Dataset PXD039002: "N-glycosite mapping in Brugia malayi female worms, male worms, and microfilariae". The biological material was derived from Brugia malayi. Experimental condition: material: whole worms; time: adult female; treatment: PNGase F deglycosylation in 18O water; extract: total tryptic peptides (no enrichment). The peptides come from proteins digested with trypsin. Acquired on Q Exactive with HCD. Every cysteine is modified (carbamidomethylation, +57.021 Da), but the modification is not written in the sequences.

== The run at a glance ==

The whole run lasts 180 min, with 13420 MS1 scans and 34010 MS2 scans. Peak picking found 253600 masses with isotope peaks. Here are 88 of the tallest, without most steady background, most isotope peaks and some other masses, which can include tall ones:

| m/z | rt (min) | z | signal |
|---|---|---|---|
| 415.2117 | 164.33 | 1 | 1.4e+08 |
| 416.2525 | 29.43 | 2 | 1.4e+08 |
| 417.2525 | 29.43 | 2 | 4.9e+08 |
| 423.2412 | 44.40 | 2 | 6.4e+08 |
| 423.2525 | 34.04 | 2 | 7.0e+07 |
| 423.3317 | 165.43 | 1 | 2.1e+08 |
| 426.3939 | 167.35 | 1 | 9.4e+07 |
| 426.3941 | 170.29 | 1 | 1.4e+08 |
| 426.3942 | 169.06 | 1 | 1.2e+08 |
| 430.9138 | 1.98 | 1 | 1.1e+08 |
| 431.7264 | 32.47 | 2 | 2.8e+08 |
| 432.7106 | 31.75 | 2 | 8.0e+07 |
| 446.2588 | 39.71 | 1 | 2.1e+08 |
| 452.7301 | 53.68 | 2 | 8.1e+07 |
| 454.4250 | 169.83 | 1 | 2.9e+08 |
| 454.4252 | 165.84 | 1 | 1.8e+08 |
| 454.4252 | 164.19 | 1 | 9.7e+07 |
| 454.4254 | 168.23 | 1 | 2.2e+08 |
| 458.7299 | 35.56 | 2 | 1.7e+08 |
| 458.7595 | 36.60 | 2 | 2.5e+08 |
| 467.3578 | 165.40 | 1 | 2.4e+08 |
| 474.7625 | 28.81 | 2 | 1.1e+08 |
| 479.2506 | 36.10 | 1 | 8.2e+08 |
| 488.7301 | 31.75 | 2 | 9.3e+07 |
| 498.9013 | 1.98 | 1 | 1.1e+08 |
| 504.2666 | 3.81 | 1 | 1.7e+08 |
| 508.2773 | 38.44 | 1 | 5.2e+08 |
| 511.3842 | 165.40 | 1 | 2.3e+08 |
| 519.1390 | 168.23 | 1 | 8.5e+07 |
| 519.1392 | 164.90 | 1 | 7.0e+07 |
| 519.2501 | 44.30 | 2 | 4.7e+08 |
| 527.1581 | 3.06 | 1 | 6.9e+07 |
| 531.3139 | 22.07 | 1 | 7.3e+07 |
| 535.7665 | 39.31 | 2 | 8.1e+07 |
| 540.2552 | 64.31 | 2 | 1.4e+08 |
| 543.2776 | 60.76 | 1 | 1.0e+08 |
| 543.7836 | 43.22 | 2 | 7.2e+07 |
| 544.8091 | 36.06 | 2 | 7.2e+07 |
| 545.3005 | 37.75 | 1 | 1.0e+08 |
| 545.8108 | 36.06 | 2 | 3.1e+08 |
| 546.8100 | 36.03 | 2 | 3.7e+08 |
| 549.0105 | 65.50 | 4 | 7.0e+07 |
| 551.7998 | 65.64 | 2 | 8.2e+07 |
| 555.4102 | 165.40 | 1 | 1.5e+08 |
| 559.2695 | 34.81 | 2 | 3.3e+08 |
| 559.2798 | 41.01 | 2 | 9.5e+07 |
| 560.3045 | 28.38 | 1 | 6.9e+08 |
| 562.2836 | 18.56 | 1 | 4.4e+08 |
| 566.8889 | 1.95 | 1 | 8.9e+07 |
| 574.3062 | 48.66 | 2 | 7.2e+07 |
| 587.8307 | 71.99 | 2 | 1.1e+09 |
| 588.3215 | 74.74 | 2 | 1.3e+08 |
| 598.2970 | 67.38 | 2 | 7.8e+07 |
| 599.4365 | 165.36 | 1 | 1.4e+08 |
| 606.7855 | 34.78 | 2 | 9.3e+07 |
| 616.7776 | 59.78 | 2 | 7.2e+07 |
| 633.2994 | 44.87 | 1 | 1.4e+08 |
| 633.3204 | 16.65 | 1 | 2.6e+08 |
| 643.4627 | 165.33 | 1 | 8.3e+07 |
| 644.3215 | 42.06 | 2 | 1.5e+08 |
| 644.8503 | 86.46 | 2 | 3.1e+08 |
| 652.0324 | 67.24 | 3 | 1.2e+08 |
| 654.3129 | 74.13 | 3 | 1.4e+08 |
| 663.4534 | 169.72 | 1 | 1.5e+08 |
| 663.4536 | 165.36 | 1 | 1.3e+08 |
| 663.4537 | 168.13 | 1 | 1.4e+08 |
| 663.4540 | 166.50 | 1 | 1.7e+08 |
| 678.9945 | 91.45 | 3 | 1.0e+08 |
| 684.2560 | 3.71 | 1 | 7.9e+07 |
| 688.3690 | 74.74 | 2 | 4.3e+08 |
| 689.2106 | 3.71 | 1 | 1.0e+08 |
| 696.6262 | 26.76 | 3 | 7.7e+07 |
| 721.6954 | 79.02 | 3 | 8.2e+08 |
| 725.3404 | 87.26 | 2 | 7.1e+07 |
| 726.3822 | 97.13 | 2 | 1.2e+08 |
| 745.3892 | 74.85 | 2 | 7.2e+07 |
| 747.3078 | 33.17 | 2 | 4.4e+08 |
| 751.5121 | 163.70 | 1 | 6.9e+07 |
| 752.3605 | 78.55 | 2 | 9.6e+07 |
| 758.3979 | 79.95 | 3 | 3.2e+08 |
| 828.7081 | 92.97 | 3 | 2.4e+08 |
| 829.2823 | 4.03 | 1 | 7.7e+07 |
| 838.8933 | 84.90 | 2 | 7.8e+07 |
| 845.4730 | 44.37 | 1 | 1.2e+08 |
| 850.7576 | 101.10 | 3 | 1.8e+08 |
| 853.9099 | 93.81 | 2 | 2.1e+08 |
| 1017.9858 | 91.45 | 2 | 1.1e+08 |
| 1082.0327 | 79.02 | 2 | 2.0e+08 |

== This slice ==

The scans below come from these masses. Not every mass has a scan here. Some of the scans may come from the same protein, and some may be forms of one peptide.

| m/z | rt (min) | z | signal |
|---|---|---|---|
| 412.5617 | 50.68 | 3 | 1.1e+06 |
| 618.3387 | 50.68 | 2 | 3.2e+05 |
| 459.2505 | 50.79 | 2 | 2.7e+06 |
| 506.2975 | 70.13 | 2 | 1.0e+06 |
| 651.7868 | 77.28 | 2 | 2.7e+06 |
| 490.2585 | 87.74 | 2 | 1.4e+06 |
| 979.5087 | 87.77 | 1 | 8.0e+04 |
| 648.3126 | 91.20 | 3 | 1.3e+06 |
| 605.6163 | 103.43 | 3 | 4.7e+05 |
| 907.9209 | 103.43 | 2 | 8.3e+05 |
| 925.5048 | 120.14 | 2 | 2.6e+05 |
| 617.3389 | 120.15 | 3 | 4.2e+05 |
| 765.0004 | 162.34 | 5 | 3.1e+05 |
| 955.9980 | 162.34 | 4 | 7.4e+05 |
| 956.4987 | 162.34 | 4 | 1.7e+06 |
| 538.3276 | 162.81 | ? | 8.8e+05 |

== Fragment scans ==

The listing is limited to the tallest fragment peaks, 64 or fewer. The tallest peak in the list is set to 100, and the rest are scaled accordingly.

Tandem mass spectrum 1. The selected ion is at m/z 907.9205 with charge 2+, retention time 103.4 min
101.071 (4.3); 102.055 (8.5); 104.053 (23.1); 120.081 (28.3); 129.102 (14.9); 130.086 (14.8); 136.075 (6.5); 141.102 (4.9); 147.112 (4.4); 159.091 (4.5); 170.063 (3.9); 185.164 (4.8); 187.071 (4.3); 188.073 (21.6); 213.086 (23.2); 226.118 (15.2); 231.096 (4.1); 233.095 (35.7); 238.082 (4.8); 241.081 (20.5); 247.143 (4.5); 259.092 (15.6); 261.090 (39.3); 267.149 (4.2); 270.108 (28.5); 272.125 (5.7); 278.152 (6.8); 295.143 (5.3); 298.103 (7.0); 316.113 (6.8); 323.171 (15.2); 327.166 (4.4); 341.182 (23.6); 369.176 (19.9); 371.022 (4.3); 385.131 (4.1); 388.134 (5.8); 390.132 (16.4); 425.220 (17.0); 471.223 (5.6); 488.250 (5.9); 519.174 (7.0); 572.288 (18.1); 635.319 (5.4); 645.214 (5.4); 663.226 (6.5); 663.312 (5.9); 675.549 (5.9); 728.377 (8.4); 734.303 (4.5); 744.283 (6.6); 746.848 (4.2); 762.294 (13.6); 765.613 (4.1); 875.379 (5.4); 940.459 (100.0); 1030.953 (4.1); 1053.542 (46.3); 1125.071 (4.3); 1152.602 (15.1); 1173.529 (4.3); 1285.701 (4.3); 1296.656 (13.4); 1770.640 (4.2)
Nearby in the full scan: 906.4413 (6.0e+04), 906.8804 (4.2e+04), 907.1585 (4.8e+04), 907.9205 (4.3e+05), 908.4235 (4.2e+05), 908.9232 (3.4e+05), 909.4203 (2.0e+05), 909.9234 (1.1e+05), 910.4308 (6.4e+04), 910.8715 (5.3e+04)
Annotated peaks:
147.112,y1
278.152,y2
425.220,y3
572.288,y4
728.377,y6
940.459,y8
1053.542,y9
1152.602,y10
1296.656,y12
261.090,b2
390.132,b3
519.174,b4
663.226,b6
762.294,b7
875.379,b8
129.102,y1-H2O
130.086,y1-NH3
645.214,b6-H2O
744.283,b7-H2O
233.095,a2
734.303,a7
187.071,int. EG
213.086,int. PD
231.096,int. EE-CO
241.081,int. EE-H2O
247.143,int. VF
259.092,int. EE
267.149,int. FF-CO
270.108,int. PDG
272.125,int. DGV
295.143,int. FF
298.103,int. EEG-H2O
316.113,int. EEG
369.176,int. PDGV
388.134,int. EEE
663.312,int. PDGVFF
102.055,imm E
104.053,imm M
120.081,imm F
Call: MEEEGSVIPDGVFFMK
Confidence in the match: very strong
From: Ubiquitin carboxyl-terminal hydrolase (Bm13846, A0A0H5S0S1)

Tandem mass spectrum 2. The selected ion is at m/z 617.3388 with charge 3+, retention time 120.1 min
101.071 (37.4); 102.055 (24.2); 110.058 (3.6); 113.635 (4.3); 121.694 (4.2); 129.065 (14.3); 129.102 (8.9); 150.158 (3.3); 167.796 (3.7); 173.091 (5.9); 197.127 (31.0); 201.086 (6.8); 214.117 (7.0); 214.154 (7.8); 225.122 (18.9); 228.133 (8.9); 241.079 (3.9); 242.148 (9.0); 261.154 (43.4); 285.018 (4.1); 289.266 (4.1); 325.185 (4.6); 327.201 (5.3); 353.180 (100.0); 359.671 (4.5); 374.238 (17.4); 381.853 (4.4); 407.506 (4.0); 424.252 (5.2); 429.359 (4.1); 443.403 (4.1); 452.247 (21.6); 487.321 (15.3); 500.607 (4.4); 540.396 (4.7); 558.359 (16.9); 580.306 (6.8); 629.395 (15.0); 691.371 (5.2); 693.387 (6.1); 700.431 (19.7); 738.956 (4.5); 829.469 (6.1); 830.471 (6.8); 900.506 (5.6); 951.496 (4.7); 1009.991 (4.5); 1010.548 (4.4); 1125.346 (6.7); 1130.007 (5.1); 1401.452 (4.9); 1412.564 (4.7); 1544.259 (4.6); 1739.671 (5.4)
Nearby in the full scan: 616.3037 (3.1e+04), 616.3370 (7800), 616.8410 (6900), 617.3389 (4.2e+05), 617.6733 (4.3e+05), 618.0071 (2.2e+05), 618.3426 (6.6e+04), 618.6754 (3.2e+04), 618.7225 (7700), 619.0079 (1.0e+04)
Annotated peaks:
261.154,y3
374.238,y4
487.321,y5
558.359,y6
629.395,y7
700.431,y8
829.469,y9
900.506,y10
225.122,b2
353.180,b3
452.247,b4
580.306,b5
693.387,b6
129.102,y1-H2O
691.371,y14-NH3++
197.127,a2
325.185,a3
424.252,a4
173.091,int. EA-CO
201.086,int. EA
214.117,int. AAA
214.154,int. LQ-CO
228.133,int. QV
242.148,int. LQ
327.201,int. AAAL
101.071,imm Q
102.055,imm E
Call: [-17.0265]-QLQVQIQEAEAAALLGGK
Confidence in the match: very strong
From: Paramyosin (Bma-unc-15, A0A4E9FKB1)

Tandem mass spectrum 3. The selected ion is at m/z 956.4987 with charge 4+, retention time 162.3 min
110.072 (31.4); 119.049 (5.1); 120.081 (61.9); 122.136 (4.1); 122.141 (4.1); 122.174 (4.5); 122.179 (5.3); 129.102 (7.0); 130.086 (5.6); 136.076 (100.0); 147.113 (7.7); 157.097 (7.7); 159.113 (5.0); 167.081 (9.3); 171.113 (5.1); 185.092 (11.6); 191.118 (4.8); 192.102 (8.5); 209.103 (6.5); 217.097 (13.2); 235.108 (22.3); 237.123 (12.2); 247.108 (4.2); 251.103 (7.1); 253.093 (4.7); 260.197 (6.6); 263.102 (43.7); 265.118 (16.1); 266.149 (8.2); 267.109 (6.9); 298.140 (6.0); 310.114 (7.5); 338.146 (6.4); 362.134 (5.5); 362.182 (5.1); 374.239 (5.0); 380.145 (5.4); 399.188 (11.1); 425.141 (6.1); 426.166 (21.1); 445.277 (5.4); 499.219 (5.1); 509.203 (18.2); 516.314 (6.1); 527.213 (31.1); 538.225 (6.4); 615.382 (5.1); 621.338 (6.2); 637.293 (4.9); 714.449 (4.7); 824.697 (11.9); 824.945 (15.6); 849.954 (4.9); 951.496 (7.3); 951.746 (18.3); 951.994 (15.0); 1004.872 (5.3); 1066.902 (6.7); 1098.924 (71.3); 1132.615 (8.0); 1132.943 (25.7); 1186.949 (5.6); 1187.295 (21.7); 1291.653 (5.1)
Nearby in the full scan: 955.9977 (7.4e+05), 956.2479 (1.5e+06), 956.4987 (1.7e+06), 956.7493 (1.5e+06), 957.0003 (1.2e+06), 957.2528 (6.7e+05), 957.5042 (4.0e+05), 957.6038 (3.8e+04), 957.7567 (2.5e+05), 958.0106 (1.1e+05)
Annotated peaks:
147.113,y1
260.197,y2
374.239,y3
445.277,y4
516.314,y5
615.382,y6
714.449,y7
1098.924,y32+++
1132.615,y33+++
263.102,b2
426.166,b3
527.213,b4
129.102,y1-H2O
130.086,y1-NH3
509.203,b4-H2O
235.108,a2
499.219,a4
951.496,precursor-H2O++++
951.746,precursor-NH3++++
157.097,int. PS-CO
167.081,int. PS-H2O
171.113,int. GI
185.092,int. PS
209.103,int. AH
237.123,int. YT-CO
247.108,int. YT-H2O
253.093,int. HD
265.118,int. YT
267.109,int. HE
310.114,int. DGH
338.146,int. AHE
362.134,int. DYT-H2O
380.145,int. DYT
399.188,int. PSVD
425.141,int. DGHD
110.072,imm H
120.081,imm F
136.076,imm Y
951.994,precursor-NH3++++ isotope
1132.943,y33+++ isotope
Call: FDYTPSVDTVEGIAHELVAAELIDGHDLVVVAANLK picked at isotope +2
Confidence in the match: strong
From: non-specific serine/threonine protein kinase (bma-gck-3, A0A0J9XY85)

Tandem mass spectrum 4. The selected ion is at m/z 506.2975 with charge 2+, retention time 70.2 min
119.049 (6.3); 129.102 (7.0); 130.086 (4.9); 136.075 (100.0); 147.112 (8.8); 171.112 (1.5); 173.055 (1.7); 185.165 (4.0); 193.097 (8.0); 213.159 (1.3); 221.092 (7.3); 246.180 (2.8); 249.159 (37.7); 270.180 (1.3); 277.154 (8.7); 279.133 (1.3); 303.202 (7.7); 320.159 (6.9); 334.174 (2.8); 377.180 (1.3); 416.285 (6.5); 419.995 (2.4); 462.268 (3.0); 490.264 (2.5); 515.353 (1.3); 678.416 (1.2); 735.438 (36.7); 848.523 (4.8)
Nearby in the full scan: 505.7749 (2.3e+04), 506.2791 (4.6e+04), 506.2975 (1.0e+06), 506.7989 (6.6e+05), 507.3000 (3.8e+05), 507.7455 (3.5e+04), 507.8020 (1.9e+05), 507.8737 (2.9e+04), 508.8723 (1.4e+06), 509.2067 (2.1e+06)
Annotated peaks:
147.112,y1
246.180,y2
303.202,y3
416.285,y4
515.353,y5
678.416,y6
735.438,y7
848.523,y8
277.154,b2
334.174,b3
129.102,y1-H2O
130.086,y1-NH3
249.159,a2
171.112,int. LG
185.165,int. VL-CO
193.097,int. GY-CO
213.159,int. VL
221.092,int. GY
270.180,int. VLG
320.159,int. GYV
136.075,imm Y
Call: YLGYVLGVK
Confidence in the match: very strong
From: Gamma-glutamyl transpeptidase (O97392)

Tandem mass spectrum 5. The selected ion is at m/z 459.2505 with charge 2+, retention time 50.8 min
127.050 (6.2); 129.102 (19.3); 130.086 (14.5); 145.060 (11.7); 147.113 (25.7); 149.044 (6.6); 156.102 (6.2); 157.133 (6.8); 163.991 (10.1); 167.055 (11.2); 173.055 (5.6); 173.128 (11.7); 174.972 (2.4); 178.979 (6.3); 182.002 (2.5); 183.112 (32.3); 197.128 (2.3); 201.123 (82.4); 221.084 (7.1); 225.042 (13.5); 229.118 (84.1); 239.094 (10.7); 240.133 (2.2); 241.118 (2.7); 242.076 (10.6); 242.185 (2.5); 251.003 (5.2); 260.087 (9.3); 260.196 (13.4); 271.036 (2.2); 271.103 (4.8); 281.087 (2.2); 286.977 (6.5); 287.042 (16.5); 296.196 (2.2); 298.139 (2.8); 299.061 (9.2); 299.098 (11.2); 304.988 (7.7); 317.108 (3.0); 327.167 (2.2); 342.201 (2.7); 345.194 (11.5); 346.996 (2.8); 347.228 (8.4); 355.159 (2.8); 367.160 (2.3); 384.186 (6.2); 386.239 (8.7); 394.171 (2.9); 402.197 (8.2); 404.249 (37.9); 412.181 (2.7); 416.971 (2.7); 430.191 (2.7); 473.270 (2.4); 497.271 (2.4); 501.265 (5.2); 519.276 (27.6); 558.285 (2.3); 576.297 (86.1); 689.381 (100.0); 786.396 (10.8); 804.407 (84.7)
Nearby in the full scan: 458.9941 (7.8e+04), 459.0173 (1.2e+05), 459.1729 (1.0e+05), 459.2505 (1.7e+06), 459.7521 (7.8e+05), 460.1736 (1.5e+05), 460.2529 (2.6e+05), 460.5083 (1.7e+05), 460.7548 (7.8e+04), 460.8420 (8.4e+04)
Annotated peaks:
147.113,y1
260.196,y2
347.228,y3
404.249,y4
519.276,y5
576.297,y6
689.381,y7
345.194,y7++
804.407,y8
229.118,b2
342.201,b3
129.102,y1-H2O
130.086,y1-NH3
242.185,y2-H2O
386.239,y4-H2O
501.265,y5-H2O
558.285,y6-H2O
786.396,y8-H2O
201.123,a2
127.050,int. GS-H2O
145.060,int. GS
173.055,int. GN[+0.9840]
242.076,int. N[+0.9840]GS-H2O
260.087,int. N[+0.9840]GS
317.108,int. GN[+0.9840]GS
Call: IDLGN[+0.9840]GSLK
Confidence in the match: very strong
From: Ubiquitin carboxyl-terminal hydrolase (Bm13846, A0A0H5S0S1)

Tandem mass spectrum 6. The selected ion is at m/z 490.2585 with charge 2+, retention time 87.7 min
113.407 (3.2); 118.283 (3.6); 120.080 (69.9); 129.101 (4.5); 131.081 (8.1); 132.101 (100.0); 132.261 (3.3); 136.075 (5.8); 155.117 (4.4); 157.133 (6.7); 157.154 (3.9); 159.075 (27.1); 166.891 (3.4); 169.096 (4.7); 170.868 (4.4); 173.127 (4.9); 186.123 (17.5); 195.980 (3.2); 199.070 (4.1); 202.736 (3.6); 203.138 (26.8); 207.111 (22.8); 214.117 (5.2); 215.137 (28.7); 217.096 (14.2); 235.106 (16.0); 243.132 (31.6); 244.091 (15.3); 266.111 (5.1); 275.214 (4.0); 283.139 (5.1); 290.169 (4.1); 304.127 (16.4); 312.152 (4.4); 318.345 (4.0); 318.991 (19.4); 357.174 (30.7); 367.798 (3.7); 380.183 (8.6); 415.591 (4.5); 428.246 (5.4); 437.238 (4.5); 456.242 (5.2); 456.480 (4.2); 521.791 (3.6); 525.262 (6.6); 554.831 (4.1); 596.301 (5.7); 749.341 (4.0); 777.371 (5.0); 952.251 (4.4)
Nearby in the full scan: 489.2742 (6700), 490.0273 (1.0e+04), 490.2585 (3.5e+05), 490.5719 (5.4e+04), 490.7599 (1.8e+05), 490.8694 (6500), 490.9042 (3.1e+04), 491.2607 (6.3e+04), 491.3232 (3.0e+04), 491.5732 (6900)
Annotated peaks:
132.101,y1
203.138,y2
290.169,y3
437.238,y4
243.132,b2
357.174,b3
456.242,b4
777.371,b7
525.262,b5-H2O
215.137,a2
428.246,a4
131.081,int. SA-CO
159.075,int. SA
186.123,int. NV-CO
207.111,int. SF-CO
214.117,int. NV
217.096,int. SF-H2O
235.106,int. SF
244.091,int. EN
120.080,imm F
Call: LENVSFSAL
Confidence in the match: very strong
From: Ubiquitin carboxyl-terminal hydrolase (Bm13846, A0A0H5S0S1)

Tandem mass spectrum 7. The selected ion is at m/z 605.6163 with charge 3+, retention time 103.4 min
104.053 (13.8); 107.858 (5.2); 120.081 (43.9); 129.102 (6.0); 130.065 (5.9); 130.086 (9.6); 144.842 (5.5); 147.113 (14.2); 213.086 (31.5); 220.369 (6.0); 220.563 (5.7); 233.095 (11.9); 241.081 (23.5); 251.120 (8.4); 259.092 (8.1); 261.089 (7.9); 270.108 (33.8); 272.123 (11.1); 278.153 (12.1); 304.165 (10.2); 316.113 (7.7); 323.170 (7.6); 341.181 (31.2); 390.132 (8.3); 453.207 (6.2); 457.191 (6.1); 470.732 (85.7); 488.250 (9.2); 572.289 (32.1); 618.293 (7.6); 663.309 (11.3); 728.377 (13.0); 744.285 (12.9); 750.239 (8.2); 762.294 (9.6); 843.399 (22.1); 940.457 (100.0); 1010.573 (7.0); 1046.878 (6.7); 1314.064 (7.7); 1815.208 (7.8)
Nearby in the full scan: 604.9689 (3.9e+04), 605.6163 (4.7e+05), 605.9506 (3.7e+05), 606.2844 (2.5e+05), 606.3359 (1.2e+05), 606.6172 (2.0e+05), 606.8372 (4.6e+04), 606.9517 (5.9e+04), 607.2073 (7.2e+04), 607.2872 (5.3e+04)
The same neutral mass as scan 1, in a different charge state and at about the same time. Recurring here: scan 1's b2, b3, b7, y1, y2, y4, y6 and y8.
Annotated peaks:
147.113,y1
278.153,y2
572.289,y4
728.377,y6
843.399,y7
940.457,y8
470.732,y8++
261.089,b2
390.132,b3
762.294,b7
129.102,y1-H2O
130.086,y1-NH3
744.285,b7-H2O
233.095,a2
213.086,int. PD
241.081,int. EE-H2O
259.092,int. EE
270.108,int. PDG
272.123,int. DGV
304.165,int. GVF
316.113,int. EEG
663.309,int. PDGVFF
104.053,imm M
120.081,imm F
Call: MEEEGSVIPDGVFFMK
Confidence in the match: very strong
From: Ubiquitin carboxyl-terminal hydrolase (Bm13846, A0A0H5S0S1)

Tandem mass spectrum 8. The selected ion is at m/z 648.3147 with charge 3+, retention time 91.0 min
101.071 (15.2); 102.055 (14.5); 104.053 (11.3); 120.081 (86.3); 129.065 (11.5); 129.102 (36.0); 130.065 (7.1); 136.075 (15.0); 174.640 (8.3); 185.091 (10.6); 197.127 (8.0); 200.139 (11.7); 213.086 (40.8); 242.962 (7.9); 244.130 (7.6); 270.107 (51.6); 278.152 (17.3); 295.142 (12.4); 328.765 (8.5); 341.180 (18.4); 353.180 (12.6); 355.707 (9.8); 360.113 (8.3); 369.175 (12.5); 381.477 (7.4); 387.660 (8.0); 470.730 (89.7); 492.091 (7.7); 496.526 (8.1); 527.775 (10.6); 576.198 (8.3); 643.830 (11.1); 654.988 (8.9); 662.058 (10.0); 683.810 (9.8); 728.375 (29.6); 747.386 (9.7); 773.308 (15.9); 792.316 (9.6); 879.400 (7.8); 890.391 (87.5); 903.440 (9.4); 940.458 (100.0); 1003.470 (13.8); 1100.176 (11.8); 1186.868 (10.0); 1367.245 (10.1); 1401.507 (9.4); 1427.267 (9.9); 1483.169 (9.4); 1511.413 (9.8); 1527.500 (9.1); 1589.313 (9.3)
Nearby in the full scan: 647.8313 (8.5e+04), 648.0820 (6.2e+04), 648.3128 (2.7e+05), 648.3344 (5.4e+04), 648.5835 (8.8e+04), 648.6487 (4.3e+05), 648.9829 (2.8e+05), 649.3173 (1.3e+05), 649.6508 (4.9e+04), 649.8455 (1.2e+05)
Compared with scan 7, the neutral mass is about 128.10 Da heavier. The peaks in common include that scan's y2, y6, y8 and y8++. Moved by the same mass: scan 7's b7 to 890.391 (b8 here).
Annotated peaks:
278.152,y2
728.375,y6
940.458,y8
470.730,y8++
890.391,b8
1003.470,b9
129.102,y1-H2O
773.308,b7-H2O
185.091,int. PD-CO
213.086,int. PD
244.130,int. GSV
270.107,int. PDG
295.142,int. FF
369.175,int. PDGV
102.055,imm E
104.053,imm M
120.081,imm F
Call: KMEEEGSVIPDGVFFMK
Confidence in the match: strong
From: Ubiquitin carboxyl-terminal hydrolase (Bm13846, A0A0H5S0S1)

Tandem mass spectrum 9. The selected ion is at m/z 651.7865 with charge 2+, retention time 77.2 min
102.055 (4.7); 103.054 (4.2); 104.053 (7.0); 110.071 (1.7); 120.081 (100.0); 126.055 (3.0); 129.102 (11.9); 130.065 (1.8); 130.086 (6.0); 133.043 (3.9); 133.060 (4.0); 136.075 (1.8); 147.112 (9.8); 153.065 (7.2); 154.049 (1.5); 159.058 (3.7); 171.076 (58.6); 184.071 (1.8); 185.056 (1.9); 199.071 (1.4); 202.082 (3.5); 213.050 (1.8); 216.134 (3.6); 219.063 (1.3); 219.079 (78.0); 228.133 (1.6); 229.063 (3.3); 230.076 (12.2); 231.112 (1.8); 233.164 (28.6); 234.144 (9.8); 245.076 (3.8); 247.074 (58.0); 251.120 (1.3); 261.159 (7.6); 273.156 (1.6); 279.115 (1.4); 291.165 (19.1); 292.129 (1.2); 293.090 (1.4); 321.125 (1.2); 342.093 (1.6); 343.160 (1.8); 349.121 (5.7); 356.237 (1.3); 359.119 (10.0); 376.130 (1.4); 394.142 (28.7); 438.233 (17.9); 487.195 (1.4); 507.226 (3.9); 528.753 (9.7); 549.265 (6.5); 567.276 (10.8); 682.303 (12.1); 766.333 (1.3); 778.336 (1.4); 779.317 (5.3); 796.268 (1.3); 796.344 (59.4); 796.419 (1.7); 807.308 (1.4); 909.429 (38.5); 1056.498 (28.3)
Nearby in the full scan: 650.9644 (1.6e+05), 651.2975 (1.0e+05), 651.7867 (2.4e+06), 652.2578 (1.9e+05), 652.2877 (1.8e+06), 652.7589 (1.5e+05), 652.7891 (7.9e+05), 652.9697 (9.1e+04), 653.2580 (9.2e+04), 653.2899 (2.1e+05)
Annotated peaks:
147.112,y1
234.144,y2
291.165,y3
438.233,y4
567.276,y5
682.303,y6
796.344,y7
909.429,y8
1056.498,y9
528.753,y9++
247.074,b2
394.142,b3
507.226,b4
129.102,y1-H2O
130.086,y1-NH3
216.134,y2-H2O
273.156,y3-H2O
549.265,y5-H2O
778.336,y7-H2O
779.317,y7-NH3
229.063,b2-H2O
376.130,b3-H2O
219.079,a2
202.082,int. ND-CO
228.133,int. IN
230.076,int. ND
233.164,int. FI-CO
245.076,int. DE
251.120,int. MF-CO
261.159,int. FI
279.115,int. MF
292.129,int. FGS
343.160,int. IND
359.119,int. NDE
102.055,imm E
104.053,imm M
120.081,imm F
Call: DMFINDEFGSK
Confidence in the match: very strong
From: Gamma-glutamyl transpeptidase (O97392)

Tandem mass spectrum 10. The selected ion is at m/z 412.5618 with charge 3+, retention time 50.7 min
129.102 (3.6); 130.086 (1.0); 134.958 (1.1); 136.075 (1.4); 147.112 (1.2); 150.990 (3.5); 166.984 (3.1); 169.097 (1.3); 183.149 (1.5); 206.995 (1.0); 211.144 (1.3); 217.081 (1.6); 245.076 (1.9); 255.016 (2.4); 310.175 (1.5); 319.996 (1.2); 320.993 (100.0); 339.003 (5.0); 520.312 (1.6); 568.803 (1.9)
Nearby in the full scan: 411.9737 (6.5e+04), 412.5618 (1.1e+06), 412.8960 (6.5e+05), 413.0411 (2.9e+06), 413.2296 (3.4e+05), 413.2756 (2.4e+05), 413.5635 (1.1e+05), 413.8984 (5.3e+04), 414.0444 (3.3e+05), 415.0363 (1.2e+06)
Annotated peaks:
147.112,y1
310.175,y2
520.312,y4
568.803,y9++
129.102,y1-H2O
130.086,y1-NH3
136.075,imm Y
Call: VDEIMKPIYK
Confidence in the match: strong
From: Ubiquitin carboxyl-terminal hydrolase (Bm13846, A0A0H5S0S1)

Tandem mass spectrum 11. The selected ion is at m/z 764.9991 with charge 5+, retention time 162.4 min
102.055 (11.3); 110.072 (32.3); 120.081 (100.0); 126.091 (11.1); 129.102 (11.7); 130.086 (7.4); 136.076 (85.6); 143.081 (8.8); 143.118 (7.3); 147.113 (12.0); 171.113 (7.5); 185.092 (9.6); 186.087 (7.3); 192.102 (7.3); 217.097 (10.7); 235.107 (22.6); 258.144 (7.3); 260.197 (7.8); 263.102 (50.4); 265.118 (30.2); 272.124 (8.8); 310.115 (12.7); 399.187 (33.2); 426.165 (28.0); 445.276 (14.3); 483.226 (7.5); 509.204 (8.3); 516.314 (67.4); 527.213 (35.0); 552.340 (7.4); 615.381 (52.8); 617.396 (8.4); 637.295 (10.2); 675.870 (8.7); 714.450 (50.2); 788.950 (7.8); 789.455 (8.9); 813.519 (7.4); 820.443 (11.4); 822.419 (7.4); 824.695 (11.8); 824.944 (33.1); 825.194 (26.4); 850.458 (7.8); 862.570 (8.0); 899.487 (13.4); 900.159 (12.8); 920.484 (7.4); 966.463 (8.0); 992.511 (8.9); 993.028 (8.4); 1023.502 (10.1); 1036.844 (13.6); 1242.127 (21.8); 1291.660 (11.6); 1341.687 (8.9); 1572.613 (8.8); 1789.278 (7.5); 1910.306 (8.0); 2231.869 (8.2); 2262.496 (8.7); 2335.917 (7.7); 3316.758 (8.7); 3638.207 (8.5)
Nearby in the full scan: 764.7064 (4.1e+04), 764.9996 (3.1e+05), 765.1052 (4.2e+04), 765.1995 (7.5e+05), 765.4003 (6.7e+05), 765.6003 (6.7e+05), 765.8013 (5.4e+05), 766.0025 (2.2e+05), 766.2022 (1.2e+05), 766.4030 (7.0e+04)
Annotated peaks:
147.113,y1
260.197,y2
445.276,y4
516.314,y5
615.381,y6
714.450,y7
813.519,y8
675.870,y13++
788.950,y15++
899.487,y26+++
263.102,b2
426.165,b3
527.213,b4
129.102,y1-H2O
130.086,y1-NH3
509.204,b4-H2O
235.107,a2
143.081,int. AA
143.118,int. GI-CO
171.113,int. GI
185.092,int. PS
186.087,int. AN
265.118,int. YT
272.124,int. AAE
310.115,int. DGH
399.187,int. PSVD
102.055,imm E
110.072,imm H
120.081,imm F
136.076,imm Y
789.455,y15++ isotope
Call: FDYTPSVDTVEGIAHELVAAELIDGHDLVVVAANLK
Confidence in the match: strong
From: non-specific serine/threonine protein kinase (bma-gck-3, A0A0J9XY85)

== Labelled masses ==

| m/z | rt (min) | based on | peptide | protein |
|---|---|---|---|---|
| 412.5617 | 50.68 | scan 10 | VDEIMKPIYK | Ubiquitin carboxyl-terminal hydrolase (A0A0H5S0S1) |
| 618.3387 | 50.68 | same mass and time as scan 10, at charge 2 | VDEIMKPIYK | Ubiquitin carboxyl-terminal hydrolase (A0A0H5S0S1) |
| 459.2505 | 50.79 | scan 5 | IDLGN[+0.9840]GSLK | Ubiquitin carboxyl-terminal hydrolase (A0A0H5S0S1) |
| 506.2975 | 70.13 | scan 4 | YLGYVLGVK | Gamma-glutamyl transpeptidase (O97392) |
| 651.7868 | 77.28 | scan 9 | DMFINDEFGSK | Gamma-glutamyl transpeptidase (O97392) |
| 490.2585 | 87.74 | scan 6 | LENVSFSAL | Ubiquitin carboxyl-terminal hydrolase (A0A0H5S0S1) |
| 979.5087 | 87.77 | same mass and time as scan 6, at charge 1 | LENVSFSAL | Ubiquitin carboxyl-terminal hydrolase (A0A0H5S0S1) |
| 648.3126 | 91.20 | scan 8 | KMEEEGSVIPDGVFFMK | Ubiquitin carboxyl-terminal hydrolase (A0A0H5S0S1) |
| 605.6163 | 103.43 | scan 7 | MEEEGSVIPDGVFFMK | Ubiquitin carboxyl-terminal hydrolase (A0A0H5S0S1) |
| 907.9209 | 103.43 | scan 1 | MEEEGSVIPDGVFFMK | Ubiquitin carboxyl-terminal hydrolase (A0A0H5S0S1) |
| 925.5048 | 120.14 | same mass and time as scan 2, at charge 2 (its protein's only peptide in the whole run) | [-17.0265]-QLQVQIQEAEAAALLGGK | Bma-unc-15 (rests on one peptide) |
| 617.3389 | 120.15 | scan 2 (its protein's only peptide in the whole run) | [-17.0265]-QLQVQIQEAEAAALLGGK | Bma-unc-15 (rests on one peptide) |
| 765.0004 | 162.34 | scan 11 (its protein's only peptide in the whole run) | FDYTPSVDTVEGIAHELVAAELIDGHDLVVVAANLK | bma-gck-3 (rests on one peptide) |
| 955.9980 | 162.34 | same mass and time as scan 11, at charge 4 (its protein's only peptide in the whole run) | FDYTPSVDTVEGIAHELVAAELIDGHDLVVVAANLK | bma-gck-3 (rests on one peptide) |
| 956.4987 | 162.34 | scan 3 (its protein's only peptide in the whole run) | FDYTPSVDTVEGIAHELVAAELIDGHDLVVVAANLK picked at isotope +2 | bma-gck-3 (rests on one peptide) |
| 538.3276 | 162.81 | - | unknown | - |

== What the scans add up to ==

- Scans 1, 5, 6, 7, 8 and 10: 5 peptides of Ubiquitin carboxyl-terminal hydrolase (Bm13846, A0A0H5S0S1). These scans cover residues 63-89, 112-120 and 213-221 of its 228 residues.
- Scans 4 and 9: 2 peptides of Gamma-glutamyl transpeptidase (O97392). These scans cover residues 125-135 and 184-192 of its 590 residues.